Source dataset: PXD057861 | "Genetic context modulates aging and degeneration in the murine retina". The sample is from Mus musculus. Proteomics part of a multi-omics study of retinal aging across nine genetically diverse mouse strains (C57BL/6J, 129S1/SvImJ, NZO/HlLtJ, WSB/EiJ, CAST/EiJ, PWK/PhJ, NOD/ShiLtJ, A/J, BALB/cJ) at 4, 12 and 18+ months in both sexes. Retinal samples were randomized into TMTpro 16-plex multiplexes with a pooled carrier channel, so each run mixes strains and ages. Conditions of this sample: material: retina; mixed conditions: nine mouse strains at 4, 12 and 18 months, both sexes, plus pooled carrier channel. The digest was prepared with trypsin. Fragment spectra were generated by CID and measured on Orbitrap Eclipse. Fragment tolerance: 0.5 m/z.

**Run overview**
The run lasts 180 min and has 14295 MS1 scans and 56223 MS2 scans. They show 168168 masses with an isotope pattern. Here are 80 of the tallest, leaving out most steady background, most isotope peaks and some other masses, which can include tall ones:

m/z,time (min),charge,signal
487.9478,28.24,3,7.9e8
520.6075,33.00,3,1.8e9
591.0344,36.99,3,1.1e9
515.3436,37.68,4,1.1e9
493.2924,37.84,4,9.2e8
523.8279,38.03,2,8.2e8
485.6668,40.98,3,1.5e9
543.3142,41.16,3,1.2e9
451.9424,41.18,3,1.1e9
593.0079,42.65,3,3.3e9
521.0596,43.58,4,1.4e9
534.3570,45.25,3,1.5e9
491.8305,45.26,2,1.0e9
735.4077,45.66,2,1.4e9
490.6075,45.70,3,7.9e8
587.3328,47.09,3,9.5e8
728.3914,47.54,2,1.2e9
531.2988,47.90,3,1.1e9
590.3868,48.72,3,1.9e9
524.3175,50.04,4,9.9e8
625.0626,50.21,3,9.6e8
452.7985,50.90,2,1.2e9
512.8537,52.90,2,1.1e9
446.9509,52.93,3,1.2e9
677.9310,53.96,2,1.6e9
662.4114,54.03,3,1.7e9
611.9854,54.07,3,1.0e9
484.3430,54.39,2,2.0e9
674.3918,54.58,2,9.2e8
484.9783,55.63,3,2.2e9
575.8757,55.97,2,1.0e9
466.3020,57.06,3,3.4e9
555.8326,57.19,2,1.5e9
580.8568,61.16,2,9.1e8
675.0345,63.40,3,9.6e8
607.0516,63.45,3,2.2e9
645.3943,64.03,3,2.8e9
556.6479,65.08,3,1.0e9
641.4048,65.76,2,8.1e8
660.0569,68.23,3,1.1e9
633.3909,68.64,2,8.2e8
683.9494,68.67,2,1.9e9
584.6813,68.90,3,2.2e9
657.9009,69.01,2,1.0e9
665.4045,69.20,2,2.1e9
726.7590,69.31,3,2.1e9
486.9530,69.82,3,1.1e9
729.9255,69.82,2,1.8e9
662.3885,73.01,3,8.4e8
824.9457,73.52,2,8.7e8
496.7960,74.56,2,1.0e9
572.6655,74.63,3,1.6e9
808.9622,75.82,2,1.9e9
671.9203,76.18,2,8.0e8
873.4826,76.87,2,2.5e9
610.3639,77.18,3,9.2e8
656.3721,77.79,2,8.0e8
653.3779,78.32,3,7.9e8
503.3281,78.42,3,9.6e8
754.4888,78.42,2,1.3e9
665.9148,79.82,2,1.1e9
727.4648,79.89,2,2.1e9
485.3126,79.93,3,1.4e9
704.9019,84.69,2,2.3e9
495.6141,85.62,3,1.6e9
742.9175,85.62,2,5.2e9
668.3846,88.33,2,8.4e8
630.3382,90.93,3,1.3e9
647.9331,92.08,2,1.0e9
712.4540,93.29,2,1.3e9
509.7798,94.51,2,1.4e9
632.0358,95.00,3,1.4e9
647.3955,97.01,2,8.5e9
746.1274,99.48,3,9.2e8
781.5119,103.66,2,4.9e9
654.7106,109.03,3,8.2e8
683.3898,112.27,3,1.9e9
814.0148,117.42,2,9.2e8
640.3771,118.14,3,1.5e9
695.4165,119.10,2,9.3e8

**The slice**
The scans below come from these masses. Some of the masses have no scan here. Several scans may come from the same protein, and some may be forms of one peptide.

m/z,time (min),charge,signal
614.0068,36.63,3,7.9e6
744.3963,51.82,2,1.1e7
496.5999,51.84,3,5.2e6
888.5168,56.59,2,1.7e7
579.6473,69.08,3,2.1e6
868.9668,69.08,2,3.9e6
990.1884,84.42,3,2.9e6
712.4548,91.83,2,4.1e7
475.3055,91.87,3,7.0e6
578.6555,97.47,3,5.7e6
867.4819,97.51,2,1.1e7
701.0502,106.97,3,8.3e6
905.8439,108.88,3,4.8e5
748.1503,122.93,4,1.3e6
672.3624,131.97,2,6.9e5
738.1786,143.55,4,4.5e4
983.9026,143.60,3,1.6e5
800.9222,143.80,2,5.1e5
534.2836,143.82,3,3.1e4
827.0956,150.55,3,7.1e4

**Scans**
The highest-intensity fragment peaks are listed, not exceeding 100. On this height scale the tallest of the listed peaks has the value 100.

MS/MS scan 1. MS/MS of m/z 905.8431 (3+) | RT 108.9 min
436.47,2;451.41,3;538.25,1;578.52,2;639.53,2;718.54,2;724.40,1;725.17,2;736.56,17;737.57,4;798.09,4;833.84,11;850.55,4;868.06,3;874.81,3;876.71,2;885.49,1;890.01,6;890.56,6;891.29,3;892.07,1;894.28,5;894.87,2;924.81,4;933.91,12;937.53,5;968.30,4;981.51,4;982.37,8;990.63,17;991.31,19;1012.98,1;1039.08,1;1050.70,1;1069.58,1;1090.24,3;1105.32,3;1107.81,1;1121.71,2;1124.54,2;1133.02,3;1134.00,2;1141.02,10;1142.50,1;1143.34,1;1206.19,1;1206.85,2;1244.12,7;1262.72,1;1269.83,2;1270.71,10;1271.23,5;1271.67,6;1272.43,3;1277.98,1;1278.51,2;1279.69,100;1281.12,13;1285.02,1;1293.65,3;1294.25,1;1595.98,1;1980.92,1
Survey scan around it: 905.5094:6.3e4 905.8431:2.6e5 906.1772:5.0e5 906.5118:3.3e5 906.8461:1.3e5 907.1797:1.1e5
Peak assignments: no ion series assigned
Rank 1: no peptide assigned

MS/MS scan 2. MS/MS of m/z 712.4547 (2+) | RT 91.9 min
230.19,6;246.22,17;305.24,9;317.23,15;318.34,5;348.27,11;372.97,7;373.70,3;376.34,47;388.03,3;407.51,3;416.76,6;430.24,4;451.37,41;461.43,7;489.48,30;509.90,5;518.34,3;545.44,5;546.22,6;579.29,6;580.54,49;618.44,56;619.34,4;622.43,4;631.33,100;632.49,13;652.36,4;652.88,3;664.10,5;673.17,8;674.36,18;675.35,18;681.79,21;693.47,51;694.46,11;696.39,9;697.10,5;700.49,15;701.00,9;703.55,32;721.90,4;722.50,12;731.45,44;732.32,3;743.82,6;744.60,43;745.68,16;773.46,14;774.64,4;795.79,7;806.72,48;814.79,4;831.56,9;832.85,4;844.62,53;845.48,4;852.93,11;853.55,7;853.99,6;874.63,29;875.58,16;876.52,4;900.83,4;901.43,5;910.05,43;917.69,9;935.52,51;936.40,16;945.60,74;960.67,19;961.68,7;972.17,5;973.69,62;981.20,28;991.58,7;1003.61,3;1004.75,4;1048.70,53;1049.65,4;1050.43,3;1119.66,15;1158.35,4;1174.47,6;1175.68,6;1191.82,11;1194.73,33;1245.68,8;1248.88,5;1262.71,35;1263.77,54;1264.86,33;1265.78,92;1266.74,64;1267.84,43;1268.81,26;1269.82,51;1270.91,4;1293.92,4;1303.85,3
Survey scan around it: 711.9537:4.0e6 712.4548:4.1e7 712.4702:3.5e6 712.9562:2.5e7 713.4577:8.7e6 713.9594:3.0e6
Peak assignments: 348.27 a1 | 376.34 b1 | 451.37 y1 | 461.43 a2 | 489.48 b2 | 580.54 y2 | 618.44 b3 | 619.34 b3 isotope | 693.47 y3 | 694.46 y3 isotope | 703.55 p-H2O++ | 731.45 b4 | 732.32 b4 isotope | 806.72 y4 | 844.62 b5 | 845.48 b5 isotope | 917.69 y5-H2O | 935.52 y5 | 936.40 y5 isotope | 973.69 b6 | 1048.70 y6 | 1049.65 y6 isotope
Rank 1: (tmtpro)-AIELLEK(tmtpro)
ID confidence: 85%
Close rivals: (tmtpro)-AIEILEK(tmtpro) 10%
The sequence fits with Ile and with Leu.
Protein: Protein lin-7 homolog A (Lin7a, Q8JZS0) (or a close relative)

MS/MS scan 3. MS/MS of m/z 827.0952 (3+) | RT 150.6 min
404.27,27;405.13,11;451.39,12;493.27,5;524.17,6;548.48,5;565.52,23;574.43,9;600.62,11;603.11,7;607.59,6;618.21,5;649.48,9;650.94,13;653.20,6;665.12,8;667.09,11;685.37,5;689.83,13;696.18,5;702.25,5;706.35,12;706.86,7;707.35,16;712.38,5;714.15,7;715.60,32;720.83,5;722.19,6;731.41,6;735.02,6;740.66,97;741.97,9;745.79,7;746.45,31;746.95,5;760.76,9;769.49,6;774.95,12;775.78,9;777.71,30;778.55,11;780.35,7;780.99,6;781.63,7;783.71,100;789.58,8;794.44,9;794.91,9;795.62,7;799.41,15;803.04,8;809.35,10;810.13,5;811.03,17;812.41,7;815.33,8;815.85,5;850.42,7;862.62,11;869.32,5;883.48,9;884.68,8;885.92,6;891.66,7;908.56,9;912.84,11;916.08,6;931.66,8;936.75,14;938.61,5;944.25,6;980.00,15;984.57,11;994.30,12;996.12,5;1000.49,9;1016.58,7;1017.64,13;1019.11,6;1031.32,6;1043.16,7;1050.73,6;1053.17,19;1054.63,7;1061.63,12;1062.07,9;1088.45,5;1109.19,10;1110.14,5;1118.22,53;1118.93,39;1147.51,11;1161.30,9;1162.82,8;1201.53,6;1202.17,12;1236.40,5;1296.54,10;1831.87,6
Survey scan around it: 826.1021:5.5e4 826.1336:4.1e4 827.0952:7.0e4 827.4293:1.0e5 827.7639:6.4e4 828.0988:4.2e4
Peak assignments: 404.27 b1 | 574.43 b8++ or y10++ | 600.62 b3 | 667.09 b10++ | 715.60 b4 | 731.41 b11-H2O++ | 740.66 b11++ | 780.35 y7 | 794.44 b5-H2O | 812.41 b5 | 850.42 b13++ | 883.48 b6 | 936.75 b15++ | 980.00 b16++ | 984.57 b7 | 1000.49 y9 | 1061.63 b17++ | 1109.19 b18-H2O++ | 1118.22 b18++ | 1147.51 y10 or b8
Rank 1: (tmtpro)-VPVDPATYGQFYGGDSYIIL
ID confidence: 90%
Protein: Gelsolin (Gsn, P13020)

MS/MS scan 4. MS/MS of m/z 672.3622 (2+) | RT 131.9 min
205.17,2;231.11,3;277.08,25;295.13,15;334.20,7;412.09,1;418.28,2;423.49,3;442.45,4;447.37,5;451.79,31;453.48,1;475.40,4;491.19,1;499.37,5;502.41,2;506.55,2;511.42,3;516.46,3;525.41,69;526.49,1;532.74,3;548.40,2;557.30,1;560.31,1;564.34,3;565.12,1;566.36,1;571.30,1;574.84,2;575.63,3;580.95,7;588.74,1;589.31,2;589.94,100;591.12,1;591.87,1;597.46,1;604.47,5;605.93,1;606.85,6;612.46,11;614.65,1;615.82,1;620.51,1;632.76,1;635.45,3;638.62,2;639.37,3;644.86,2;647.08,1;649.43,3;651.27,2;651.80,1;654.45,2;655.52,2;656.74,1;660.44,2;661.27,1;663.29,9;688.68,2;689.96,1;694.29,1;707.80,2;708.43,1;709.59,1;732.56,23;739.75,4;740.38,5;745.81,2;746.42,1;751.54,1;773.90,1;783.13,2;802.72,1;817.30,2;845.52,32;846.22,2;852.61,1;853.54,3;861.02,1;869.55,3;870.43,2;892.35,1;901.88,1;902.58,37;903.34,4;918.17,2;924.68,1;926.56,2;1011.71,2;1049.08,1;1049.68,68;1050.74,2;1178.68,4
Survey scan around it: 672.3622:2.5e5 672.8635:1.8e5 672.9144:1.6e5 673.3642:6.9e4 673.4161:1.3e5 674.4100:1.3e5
Peak assignments: 277.08 y2-H2O | 295.13 y2 | 418.28 b1 | 442.45 y3 | 447.37 a2 | 475.40 b2 | 499.37 y4 | 604.47 b3 | 612.46 y5 | 663.29 p-H2O++ | 732.56 b4 | 740.38 y6 | 845.52 b5 | 869.55 y7 | 870.43 y7 isotope | 902.58 b6 | 926.56 y8 | 1049.68 b7 | 1050.74 b7 isotope | 1178.68 b8
Rank 1: (tmtpro)-LGEQLGFEF
ID confidence: 99%
Protein: Ras-related protein Rab-3C (Rab3c, P62823)

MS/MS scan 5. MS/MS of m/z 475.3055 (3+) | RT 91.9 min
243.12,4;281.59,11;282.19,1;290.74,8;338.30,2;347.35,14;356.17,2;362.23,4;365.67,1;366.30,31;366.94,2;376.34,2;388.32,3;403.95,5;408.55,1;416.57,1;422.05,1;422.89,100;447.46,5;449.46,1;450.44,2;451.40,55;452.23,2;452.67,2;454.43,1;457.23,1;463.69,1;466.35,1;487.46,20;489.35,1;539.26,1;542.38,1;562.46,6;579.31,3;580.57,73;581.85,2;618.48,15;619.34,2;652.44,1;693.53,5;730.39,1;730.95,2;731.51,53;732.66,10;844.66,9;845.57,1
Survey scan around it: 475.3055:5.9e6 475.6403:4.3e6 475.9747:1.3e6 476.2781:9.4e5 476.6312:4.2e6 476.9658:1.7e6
The same neutral mass as scan 2, in a different charge state and at about the same time. The peaks in common include scan 2's b3, b4, b5, y1, y2 and y3.
Peak assignments: 290.74 y2++ | 347.35 y3++ | 366.30 b4++ | 403.95 y4++ | 422.89 b5++ | 451.40 y1 | 452.23 y1 isotope | 487.46 b6++ | 562.46 y2-H2O | 580.57 y2 | 618.48 b3 | 619.34 b3 isotope | 693.53 y3 | 731.51 b4 | 732.66 b4 isotope | 844.66 b5 | 845.57 b5 isotope
Rank 1: (tmtpro)-AIELLEK(tmtpro)
ID confidence: 85%
Close rivals: (tmtpro)-AIEILEK(tmtpro) 10%
The sequence fits with Ile and with Leu.
Protein: Protein lin-7 homolog A (Lin7a, Q8JZS0) (or a close relative)

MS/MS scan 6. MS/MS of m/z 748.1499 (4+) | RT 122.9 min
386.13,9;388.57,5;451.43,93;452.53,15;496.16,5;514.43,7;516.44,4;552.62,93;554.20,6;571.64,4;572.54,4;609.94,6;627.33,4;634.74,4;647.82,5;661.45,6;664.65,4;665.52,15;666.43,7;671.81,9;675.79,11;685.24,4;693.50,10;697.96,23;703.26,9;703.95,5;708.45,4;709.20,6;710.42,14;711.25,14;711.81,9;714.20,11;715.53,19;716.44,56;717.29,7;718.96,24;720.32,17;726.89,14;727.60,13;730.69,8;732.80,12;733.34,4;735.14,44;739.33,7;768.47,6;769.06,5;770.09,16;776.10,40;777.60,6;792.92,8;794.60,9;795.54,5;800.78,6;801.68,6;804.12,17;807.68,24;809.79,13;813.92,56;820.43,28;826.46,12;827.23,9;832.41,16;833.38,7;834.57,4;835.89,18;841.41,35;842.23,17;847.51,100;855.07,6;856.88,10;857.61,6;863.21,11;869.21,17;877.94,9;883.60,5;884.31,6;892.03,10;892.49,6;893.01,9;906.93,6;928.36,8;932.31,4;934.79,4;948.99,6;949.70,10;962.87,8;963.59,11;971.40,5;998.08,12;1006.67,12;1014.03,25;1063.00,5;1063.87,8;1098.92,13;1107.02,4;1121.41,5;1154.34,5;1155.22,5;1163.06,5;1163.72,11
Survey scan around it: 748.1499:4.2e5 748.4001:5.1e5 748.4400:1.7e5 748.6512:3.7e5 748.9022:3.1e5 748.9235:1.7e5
Peak assignments: 386.13 b4 | 451.43 y1 | 452.53 y1 isotope | 514.43 b5 | 552.62 y2 | 665.52 y3 | 666.43 y3 isotope | 685.24 b7 | 718.96 b11++ | 720.32 y14+++ | 794.60 y4 | 795.54 y4 isotope | 826.46 y17+++ | 832.41 b8 | 833.38 b8 isotope | 856.88 b13++ | 1006.67 b16++ | 1098.92 b18++
Rank 1: (ac)-AANSQGNFDGK(tmtpro)FEALDLAELTK(tmtpro)
ID confidence: 99%
Protein: FUN14 domain-containing protein 2 (Fundc2, Q9D6K8)

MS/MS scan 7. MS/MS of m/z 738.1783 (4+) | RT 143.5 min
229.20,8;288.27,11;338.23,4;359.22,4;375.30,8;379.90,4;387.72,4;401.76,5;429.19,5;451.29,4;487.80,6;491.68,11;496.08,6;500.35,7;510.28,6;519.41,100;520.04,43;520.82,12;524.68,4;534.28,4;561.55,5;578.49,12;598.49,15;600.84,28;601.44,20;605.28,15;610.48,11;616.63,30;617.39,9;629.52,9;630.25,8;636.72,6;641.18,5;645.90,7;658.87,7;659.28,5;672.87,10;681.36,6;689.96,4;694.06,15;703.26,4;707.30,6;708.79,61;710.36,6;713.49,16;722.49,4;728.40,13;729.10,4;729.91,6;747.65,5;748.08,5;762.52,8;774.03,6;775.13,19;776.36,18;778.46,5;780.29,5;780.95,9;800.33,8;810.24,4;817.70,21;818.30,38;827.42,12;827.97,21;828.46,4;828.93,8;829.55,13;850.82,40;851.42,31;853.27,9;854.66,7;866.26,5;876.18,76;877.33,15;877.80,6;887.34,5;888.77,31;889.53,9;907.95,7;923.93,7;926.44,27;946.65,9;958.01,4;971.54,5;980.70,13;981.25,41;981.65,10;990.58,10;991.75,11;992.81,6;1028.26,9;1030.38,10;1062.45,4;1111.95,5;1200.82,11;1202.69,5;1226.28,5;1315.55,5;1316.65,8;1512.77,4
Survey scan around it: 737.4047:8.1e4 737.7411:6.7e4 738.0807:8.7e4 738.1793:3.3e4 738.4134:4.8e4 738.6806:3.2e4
Peak assignments: 288.27 y2 | 500.35 y4 | 519.41 b4++ | 600.84 y10++ | 605.28 b3 | 629.52 y5 | 710.36 y6-H2O | 728.40 y6 | 818.30 b10++ | 827.42 y7 | 851.42 y15++ | 923.93 b12++ | 980.70 b13++ | 990.58 y8 | 1200.82 y10
Rank 1: (tmtpro)-SNVK(tmtpro)PNSGELDPLYVVEVLLR
ID confidence: 99%
Protein: Exosome RNA helicase MTR4 (Mtrex, Q9CZU3)

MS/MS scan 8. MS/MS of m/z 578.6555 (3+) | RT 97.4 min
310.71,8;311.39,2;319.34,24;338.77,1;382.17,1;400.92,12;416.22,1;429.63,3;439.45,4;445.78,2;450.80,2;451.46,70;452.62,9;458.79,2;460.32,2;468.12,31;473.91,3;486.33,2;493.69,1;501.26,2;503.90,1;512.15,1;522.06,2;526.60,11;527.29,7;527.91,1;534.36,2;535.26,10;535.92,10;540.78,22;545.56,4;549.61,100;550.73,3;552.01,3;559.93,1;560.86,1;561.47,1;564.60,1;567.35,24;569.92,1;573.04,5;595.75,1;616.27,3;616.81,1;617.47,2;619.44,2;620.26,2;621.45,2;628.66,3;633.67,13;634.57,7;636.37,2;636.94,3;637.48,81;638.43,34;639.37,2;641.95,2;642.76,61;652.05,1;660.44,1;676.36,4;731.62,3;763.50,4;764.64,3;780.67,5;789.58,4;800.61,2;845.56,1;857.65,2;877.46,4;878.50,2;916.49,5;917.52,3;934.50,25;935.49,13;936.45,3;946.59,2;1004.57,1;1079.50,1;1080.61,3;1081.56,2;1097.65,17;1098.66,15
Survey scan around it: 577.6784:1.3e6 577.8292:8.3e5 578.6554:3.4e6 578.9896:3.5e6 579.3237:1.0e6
Peak assignments: 319.34 y2++ | 400.92 y3++ | 439.45 b5++ | 451.46 y1 | 452.62 y1 isotope | 468.12 b6++ | 501.26 b2 | 549.61 b7++ | 633.67 b8-H2O++ | 637.48 y2 | 638.43 y2 isotope | 642.76 b8++ | 763.50 b4 | 800.61 y3 | 877.46 b5 | 878.50 b5 isotope | 934.50 b6 | 935.49 b6 isotope | 1097.65 b7 | 1098.66 b7 isotope
Rank 1: (tmtpro)-PVDFNGYWK(tmtpro)
ID confidence: 99%
Protein: Retinol-binding protein 1 (Rbp1, Q00915)

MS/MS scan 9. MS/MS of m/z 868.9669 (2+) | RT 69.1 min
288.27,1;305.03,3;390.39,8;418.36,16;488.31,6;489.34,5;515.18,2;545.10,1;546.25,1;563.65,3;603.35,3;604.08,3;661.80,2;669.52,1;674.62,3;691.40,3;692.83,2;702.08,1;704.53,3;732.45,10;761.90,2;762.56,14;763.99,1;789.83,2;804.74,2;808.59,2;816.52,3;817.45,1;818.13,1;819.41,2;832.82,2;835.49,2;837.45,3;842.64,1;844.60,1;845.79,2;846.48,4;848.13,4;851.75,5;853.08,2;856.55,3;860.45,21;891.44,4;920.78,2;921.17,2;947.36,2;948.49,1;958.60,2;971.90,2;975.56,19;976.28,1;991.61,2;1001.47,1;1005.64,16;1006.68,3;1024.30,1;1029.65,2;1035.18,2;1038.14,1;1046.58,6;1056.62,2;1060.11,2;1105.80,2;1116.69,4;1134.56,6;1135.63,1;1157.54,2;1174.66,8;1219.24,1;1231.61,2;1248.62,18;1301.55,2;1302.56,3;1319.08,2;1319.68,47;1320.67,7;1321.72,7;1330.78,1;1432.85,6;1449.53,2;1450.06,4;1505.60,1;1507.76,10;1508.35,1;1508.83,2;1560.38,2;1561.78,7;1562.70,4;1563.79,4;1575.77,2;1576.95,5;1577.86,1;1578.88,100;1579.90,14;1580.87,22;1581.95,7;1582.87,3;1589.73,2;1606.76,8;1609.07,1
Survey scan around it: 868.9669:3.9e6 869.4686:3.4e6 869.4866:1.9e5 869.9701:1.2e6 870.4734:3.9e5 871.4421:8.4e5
Peak assignments: 288.27 y2 | 390.39 a1 | 418.36 b1 | 489.34 b2 | 603.35 b3 | 691.40 y5 | 704.53 a4 | 732.45 b4 | 762.56 y6 | 846.48 b5 | 891.44 y7 | 958.60 b6-NH3 | 975.56 b6 | 1005.64 y8 | 1006.68 y8 isotope | 1046.58 b7 | 1116.69 y9-H2O | 1134.56 y9 | 1135.63 y9 isotope | 1174.66 b8 | 1248.62 y10 | 1302.56 y11-NH3 | 1319.68 y11 | 1320.67 y11 isotope | 1321.72 b9 | 1432.85 b10-NH3
Rank 1: (tmtpro)-IANENEAQFQIR
ID confidence: 99%
Protein: AP-1 complex subunit beta-1 (Ap1b1, O35643)

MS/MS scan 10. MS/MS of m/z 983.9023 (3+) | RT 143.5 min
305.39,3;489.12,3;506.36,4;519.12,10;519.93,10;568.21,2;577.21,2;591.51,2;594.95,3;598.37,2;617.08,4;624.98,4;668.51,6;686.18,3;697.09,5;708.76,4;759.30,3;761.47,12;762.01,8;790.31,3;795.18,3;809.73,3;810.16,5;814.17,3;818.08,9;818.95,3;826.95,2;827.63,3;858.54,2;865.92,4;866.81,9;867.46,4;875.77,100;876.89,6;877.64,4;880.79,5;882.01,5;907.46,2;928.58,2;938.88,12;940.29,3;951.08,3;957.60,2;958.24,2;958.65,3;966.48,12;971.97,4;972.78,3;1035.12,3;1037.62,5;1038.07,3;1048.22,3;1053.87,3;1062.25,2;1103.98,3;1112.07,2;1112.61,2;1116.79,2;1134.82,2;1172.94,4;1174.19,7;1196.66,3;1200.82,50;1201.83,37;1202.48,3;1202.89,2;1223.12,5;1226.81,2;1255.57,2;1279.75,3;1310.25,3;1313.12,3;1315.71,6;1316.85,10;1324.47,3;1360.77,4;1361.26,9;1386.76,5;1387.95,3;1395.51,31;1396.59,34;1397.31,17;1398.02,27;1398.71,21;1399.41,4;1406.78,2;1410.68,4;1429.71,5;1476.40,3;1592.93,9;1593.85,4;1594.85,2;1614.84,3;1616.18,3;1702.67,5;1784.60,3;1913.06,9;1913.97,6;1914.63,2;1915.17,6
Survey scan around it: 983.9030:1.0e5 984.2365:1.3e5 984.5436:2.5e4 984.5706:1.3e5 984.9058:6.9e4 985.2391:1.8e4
Same neutral mass as scan 7, at another charge and at about the same time. Recurring here: scan 7's b4++, b10++, y7 and y10.
Peak assignments: 506.36 b2 | 519.12 b4++ | 761.47 b9++ | 818.08 b10++ | 827.63 y7 | 866.81 b11-H2O++ | 875.77 b11++ | 1037.62 b4 | 1062.25 b14++ | 1116.79 b5-H2O | 1134.82 b5 | 1200.82 y10 | 1201.83 y10 isotope | 1279.75 y20++ | 1315.71 y11 | 1614.84 y14 | 1913.06 y17 | 1913.97 y17 isotope
Rank 1: (tmtpro)-SNVK(tmtpro)PNSGELDPLYVVEVLLR
ID confidence: 99%
Protein: Exosome RNA helicase MTR4 (Mtrex, Q9CZU3)

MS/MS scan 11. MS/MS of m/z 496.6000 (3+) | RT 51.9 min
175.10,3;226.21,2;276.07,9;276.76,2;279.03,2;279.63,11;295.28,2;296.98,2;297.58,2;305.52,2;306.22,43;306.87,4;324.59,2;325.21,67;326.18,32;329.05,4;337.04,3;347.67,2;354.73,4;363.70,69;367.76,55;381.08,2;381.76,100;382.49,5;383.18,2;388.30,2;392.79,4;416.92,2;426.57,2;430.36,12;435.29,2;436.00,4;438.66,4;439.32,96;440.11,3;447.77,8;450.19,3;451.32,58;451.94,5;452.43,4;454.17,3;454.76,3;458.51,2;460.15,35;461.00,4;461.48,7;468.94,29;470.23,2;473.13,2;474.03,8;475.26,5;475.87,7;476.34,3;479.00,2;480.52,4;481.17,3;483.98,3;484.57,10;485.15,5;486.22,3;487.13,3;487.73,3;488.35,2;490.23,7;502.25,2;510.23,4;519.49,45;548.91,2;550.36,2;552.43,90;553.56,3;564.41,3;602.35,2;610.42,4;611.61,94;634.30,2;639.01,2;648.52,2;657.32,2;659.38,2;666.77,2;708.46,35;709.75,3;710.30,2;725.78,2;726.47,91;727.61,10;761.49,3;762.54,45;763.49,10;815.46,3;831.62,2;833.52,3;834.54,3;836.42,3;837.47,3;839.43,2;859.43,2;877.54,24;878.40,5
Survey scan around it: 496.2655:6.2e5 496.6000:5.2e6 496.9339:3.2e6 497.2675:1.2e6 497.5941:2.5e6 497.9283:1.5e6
Peak assignments: 306.22 y2++ | 381.76 b4++ | 430.36 b5-H2O++ | 439.32 b5++ | 451.32 y1 | 468.94 y5++ | 519.49 b6++ | 548.91 y6++ | 552.43 b2 | 553.56 b2 isotope | 611.61 y2 | 726.47 y3 | 727.61 y3 isotope | 762.54 b4 | 763.49 b4 isotope | 877.54 b5 | 878.40 b5 isotope
Rank 1: (tmtpro)-SC(cam)PLDC(cam)K(tmtpro)
ID confidence: 95%
Protein: Serine/arginine-rich splicing factor 3 (Srsf3, P84104)

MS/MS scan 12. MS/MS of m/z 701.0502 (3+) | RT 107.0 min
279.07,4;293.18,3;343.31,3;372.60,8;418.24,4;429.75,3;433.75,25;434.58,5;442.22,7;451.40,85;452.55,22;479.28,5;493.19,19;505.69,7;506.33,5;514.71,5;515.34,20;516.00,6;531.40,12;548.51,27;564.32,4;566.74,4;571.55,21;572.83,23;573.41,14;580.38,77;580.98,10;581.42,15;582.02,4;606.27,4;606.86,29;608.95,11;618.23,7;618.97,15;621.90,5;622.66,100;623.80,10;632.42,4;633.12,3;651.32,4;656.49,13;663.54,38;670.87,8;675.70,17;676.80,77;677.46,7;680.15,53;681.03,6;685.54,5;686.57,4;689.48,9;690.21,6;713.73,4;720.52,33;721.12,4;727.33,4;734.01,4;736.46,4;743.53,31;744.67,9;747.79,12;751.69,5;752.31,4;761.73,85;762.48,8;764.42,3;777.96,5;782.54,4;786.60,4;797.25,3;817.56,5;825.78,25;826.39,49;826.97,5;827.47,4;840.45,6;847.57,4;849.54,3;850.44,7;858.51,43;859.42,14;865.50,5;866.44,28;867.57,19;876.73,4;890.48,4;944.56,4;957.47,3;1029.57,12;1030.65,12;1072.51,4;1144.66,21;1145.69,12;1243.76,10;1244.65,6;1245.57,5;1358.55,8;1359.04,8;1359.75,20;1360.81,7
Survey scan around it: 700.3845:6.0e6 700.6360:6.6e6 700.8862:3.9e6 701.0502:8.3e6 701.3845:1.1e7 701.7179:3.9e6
Peak assignments: 429.75 y4++ | 451.40 y1 | 452.55 y1 isotope | 479.28 y5++ | 515.34 b6++ | 531.40 b2 | 572.83 b7++ | 580.38 y2 | 622.66 b8++ | 632.42 b3 | 670.87 b9-H2O++ | 680.15 b9++ | 685.54 b4-H2O | 743.53 y3 | 744.67 y3 isotope | 761.73 b10++ | 826.39 b11++ | 840.45 y4-H2O | 858.51 y4 | 859.42 y4 isotope | 866.44 b5 | 867.57 b5 isotope | 957.47 y5 | 1029.57 b6 | 1072.51 y6 | 1144.66 b7 | 1145.69 b7 isotope | 1243.76 b8 | 1244.65 b8 isotope
Rank 1: (tmtpro)-LLTAYYDVDYEK(tmtpro)
ID confidence: 99%
Protein: Protein disulfide-isomerase A3 (Pdia3, P27773)

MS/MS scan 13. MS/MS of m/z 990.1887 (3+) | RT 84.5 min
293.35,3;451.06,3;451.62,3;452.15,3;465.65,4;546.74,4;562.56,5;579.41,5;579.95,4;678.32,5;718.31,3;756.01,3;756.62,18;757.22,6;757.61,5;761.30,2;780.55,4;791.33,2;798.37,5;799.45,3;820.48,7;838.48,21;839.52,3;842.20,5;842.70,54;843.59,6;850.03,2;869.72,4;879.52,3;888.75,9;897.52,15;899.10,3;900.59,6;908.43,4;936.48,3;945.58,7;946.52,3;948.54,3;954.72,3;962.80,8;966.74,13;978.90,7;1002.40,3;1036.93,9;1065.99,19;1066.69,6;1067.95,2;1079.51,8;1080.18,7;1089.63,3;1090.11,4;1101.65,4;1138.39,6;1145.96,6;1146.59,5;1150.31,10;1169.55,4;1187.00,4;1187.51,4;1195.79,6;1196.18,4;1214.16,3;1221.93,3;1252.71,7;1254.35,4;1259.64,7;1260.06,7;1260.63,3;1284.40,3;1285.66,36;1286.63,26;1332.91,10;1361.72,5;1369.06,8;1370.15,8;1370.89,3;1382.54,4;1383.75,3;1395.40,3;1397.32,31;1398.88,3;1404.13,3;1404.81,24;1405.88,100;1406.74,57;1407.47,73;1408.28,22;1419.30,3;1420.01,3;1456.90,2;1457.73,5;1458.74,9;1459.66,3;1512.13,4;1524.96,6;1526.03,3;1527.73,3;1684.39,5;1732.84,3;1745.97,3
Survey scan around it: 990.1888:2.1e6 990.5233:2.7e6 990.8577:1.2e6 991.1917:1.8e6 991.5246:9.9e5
Peak assignments: 579.41 y2 | 756.62 y7++ | 798.37 b4 | 799.45 b4 isotope | 820.48 y4-H2O | 838.48 y4 | 839.52 y4 isotope | 842.70 y9++ | 879.52 b5-H2O | 897.52 b5 | 945.58 b11++ | 948.54 y5-H2O | 966.74 y5 | 1036.93 y12++ | 1065.99 b13++ | 1195.79 b15++ | 1252.71 y16++ | 1259.64 b16++ | 1285.66 b8 | 1286.63 b8 isotope | 1457.73 b10
Rank 1: (tmtpro)-C(cam)MTTVSWDGDK(tmtpro)LQC(cam)VQK(tmtpro)
ID confidence: 99%
Protein: Retinol-binding protein 1 (Rbp1, Q00915)

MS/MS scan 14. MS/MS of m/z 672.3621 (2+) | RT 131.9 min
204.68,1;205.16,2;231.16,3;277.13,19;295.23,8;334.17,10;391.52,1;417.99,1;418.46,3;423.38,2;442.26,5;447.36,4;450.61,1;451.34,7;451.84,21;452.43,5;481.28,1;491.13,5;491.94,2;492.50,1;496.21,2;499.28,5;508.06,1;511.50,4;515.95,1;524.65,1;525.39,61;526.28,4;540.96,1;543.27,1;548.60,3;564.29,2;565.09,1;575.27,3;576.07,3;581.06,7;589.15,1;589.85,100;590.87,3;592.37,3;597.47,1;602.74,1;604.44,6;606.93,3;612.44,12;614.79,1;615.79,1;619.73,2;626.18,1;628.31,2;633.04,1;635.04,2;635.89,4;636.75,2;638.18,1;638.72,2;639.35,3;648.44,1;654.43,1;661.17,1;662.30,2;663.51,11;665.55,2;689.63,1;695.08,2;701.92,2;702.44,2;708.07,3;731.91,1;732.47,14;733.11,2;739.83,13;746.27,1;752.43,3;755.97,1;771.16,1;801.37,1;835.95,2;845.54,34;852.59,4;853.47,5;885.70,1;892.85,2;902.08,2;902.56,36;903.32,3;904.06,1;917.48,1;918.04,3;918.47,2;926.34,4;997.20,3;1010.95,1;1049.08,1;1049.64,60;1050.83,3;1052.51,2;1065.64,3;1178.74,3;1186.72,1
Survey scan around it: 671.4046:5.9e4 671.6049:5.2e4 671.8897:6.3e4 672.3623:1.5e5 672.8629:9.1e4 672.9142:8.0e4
The same precursor as scan 4 and at about the same time. Recurring here: that scan's b5, b6, b7, b8, y2, y3, y4 and y5.
Peak assignments: 277.13 y2-H2O | 295.23 y2 | 418.46 b1 | 442.26 y3 | 447.36 a2 | 499.28 y4 | 604.44 b3 | 612.44 y5 | 663.51 p-H2O++ | 732.47 b4 | 845.54 b5 | 902.56 b6 | 1049.64 b7 | 1050.83 b7 isotope | 1178.74 b8
Rank 1: (tmtpro)-LGEQLGFEF
ID confidence: 99%
Protein: Ras-related protein Rab-3C (Rab3c, P62823)

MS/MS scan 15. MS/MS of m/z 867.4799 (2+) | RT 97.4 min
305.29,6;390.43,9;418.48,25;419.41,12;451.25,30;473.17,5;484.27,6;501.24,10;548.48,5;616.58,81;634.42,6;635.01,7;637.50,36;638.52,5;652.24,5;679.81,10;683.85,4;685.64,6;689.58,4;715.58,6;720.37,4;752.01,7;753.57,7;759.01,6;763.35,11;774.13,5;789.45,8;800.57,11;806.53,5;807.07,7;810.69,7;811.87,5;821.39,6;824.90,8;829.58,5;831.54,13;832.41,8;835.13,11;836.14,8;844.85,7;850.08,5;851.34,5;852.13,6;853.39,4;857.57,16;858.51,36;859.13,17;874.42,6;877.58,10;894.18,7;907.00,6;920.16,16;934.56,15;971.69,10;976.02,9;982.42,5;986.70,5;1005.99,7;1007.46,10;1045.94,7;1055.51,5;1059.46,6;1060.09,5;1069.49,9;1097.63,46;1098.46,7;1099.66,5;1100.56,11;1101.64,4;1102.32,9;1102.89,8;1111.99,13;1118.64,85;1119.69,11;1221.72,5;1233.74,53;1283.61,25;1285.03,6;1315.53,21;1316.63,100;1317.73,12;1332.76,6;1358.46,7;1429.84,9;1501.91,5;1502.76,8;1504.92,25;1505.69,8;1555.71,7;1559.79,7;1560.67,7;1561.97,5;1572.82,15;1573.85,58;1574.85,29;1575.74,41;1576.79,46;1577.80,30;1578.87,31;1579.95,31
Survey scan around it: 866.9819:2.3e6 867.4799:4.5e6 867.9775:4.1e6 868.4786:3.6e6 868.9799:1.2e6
Same neutral mass as scan 8, in a different charge state and at about the same time. Recurring here: scan 8's b4, b5, b6, b7, y1, y2 and y3.
Peak assignments: 451.25 y1 | 616.58 b3 | 637.50 y2 | 638.52 y2 isotope | 763.35 b4 | 800.57 y3 | 857.57 y4 | 858.51 p-H2O++ | 877.58 b5 | 934.56 b6 | 971.69 y5 | 1097.63 b7 | 1098.46 b7 isotope | 1118.64 y6 | 1119.69 y6 isotope | 1233.74 y7 | 1283.61 b8 | 1332.76 y8
Rank 1: (tmtpro)-PVDFNGYWK(tmtpro)
ID confidence: 99%
Protein: Retinol-binding protein 1 (Rbp1, Q00915)

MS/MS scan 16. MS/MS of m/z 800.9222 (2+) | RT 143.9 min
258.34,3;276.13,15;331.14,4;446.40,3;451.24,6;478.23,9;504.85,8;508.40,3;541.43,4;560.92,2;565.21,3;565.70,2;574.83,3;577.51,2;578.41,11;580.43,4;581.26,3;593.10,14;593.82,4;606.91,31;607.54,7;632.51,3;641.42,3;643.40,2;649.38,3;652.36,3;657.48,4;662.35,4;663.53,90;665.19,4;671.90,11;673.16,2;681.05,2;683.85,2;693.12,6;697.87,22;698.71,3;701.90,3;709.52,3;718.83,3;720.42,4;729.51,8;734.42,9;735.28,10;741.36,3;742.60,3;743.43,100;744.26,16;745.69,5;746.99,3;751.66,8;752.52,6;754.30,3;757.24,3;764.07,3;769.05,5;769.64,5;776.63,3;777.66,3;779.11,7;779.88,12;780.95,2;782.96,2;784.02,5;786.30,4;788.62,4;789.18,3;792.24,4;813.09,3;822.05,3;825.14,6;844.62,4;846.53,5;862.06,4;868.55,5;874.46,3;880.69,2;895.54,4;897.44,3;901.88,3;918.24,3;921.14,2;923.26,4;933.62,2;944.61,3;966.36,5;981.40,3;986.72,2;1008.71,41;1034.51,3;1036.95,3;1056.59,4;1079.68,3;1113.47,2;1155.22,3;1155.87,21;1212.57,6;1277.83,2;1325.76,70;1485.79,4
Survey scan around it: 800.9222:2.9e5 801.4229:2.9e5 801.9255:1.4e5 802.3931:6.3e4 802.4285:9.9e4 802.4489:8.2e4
Peak assignments: 276.13 y2 | 593.10 y5 | 895.54 b5 | 1008.71 b6 | 1155.87 b7 | 1212.57 b8 | 1325.76 b9 | 1485.79 b10
Rank 1: (tmtpro)-FIQDSIFGLC(cam)P
ID confidence: 99%
Protein: Protein disulfide-isomerase A3 (Pdia3, P27773)

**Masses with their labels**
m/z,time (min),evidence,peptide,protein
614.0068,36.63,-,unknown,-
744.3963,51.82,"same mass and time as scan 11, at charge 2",(tmtpro)-SC(cam)PLDC(cam)K(tmtpro),Srsf3
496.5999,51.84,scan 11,(tmtpro)-SC(cam)PLDC(cam)K(tmtpro),Srsf3
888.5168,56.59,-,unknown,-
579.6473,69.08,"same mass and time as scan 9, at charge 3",(tmtpro)-IANENEAQFQIR,Ap1b1
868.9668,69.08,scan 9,(tmtpro)-IANENEAQFQIR,Ap1b1
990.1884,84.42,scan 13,(tmtpro)-C(cam)MTTVSWDGDK(tmtpro)LQC(cam)VQK(tmtpro),Rbp1
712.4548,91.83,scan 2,(tmtpro)-AIELLEK(tmtpro),Lin7a (or a close relative)
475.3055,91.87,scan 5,(tmtpro)-AIELLEK(tmtpro),Lin7a (or a close relative)
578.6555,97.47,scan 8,(tmtpro)-PVDFNGYWK(tmtpro),Rbp1
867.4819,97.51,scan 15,(tmtpro)-PVDFNGYWK(tmtpro),Rbp1
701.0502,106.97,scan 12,(tmtpro)-LLTAYYDVDYEK(tmtpro),Pdia3
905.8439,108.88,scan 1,unknown,-
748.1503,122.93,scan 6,(ac)-AANSQGNFDGK(tmtpro)FEALDLAELTK(tmtpro),Fundc2
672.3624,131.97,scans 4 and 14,(tmtpro)-LGEQLGFEF,Rab3c
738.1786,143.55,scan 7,(tmtpro)-SNVK(tmtpro)PNSGELDPLYVVEVLLR,Mtrex
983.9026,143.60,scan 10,(tmtpro)-SNVK(tmtpro)PNSGELDPLYVVEVLLR,Mtrex
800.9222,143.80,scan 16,(tmtpro)-FIQDSIFGLC(cam)P,Pdia3
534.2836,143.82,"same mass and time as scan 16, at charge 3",(tmtpro)-FIQDSIFGLC(cam)P,Pdia3
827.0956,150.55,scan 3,(tmtpro)-VPVDPATYGQFYGGDSYIIL,Gsn

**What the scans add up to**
- Scans 8, 13 and 15: 2 peptides of Retinol-binding protein 1 (Rbp1, Q00915). These scans cover residues 2-10 and 83-99 of its 135 residues.
- Scans 12 and 16: 2 peptides of Protein disulfide-isomerase A3 (Pdia3, P27773). These scans cover residues 235-245 and 260-271 of its 505 residues.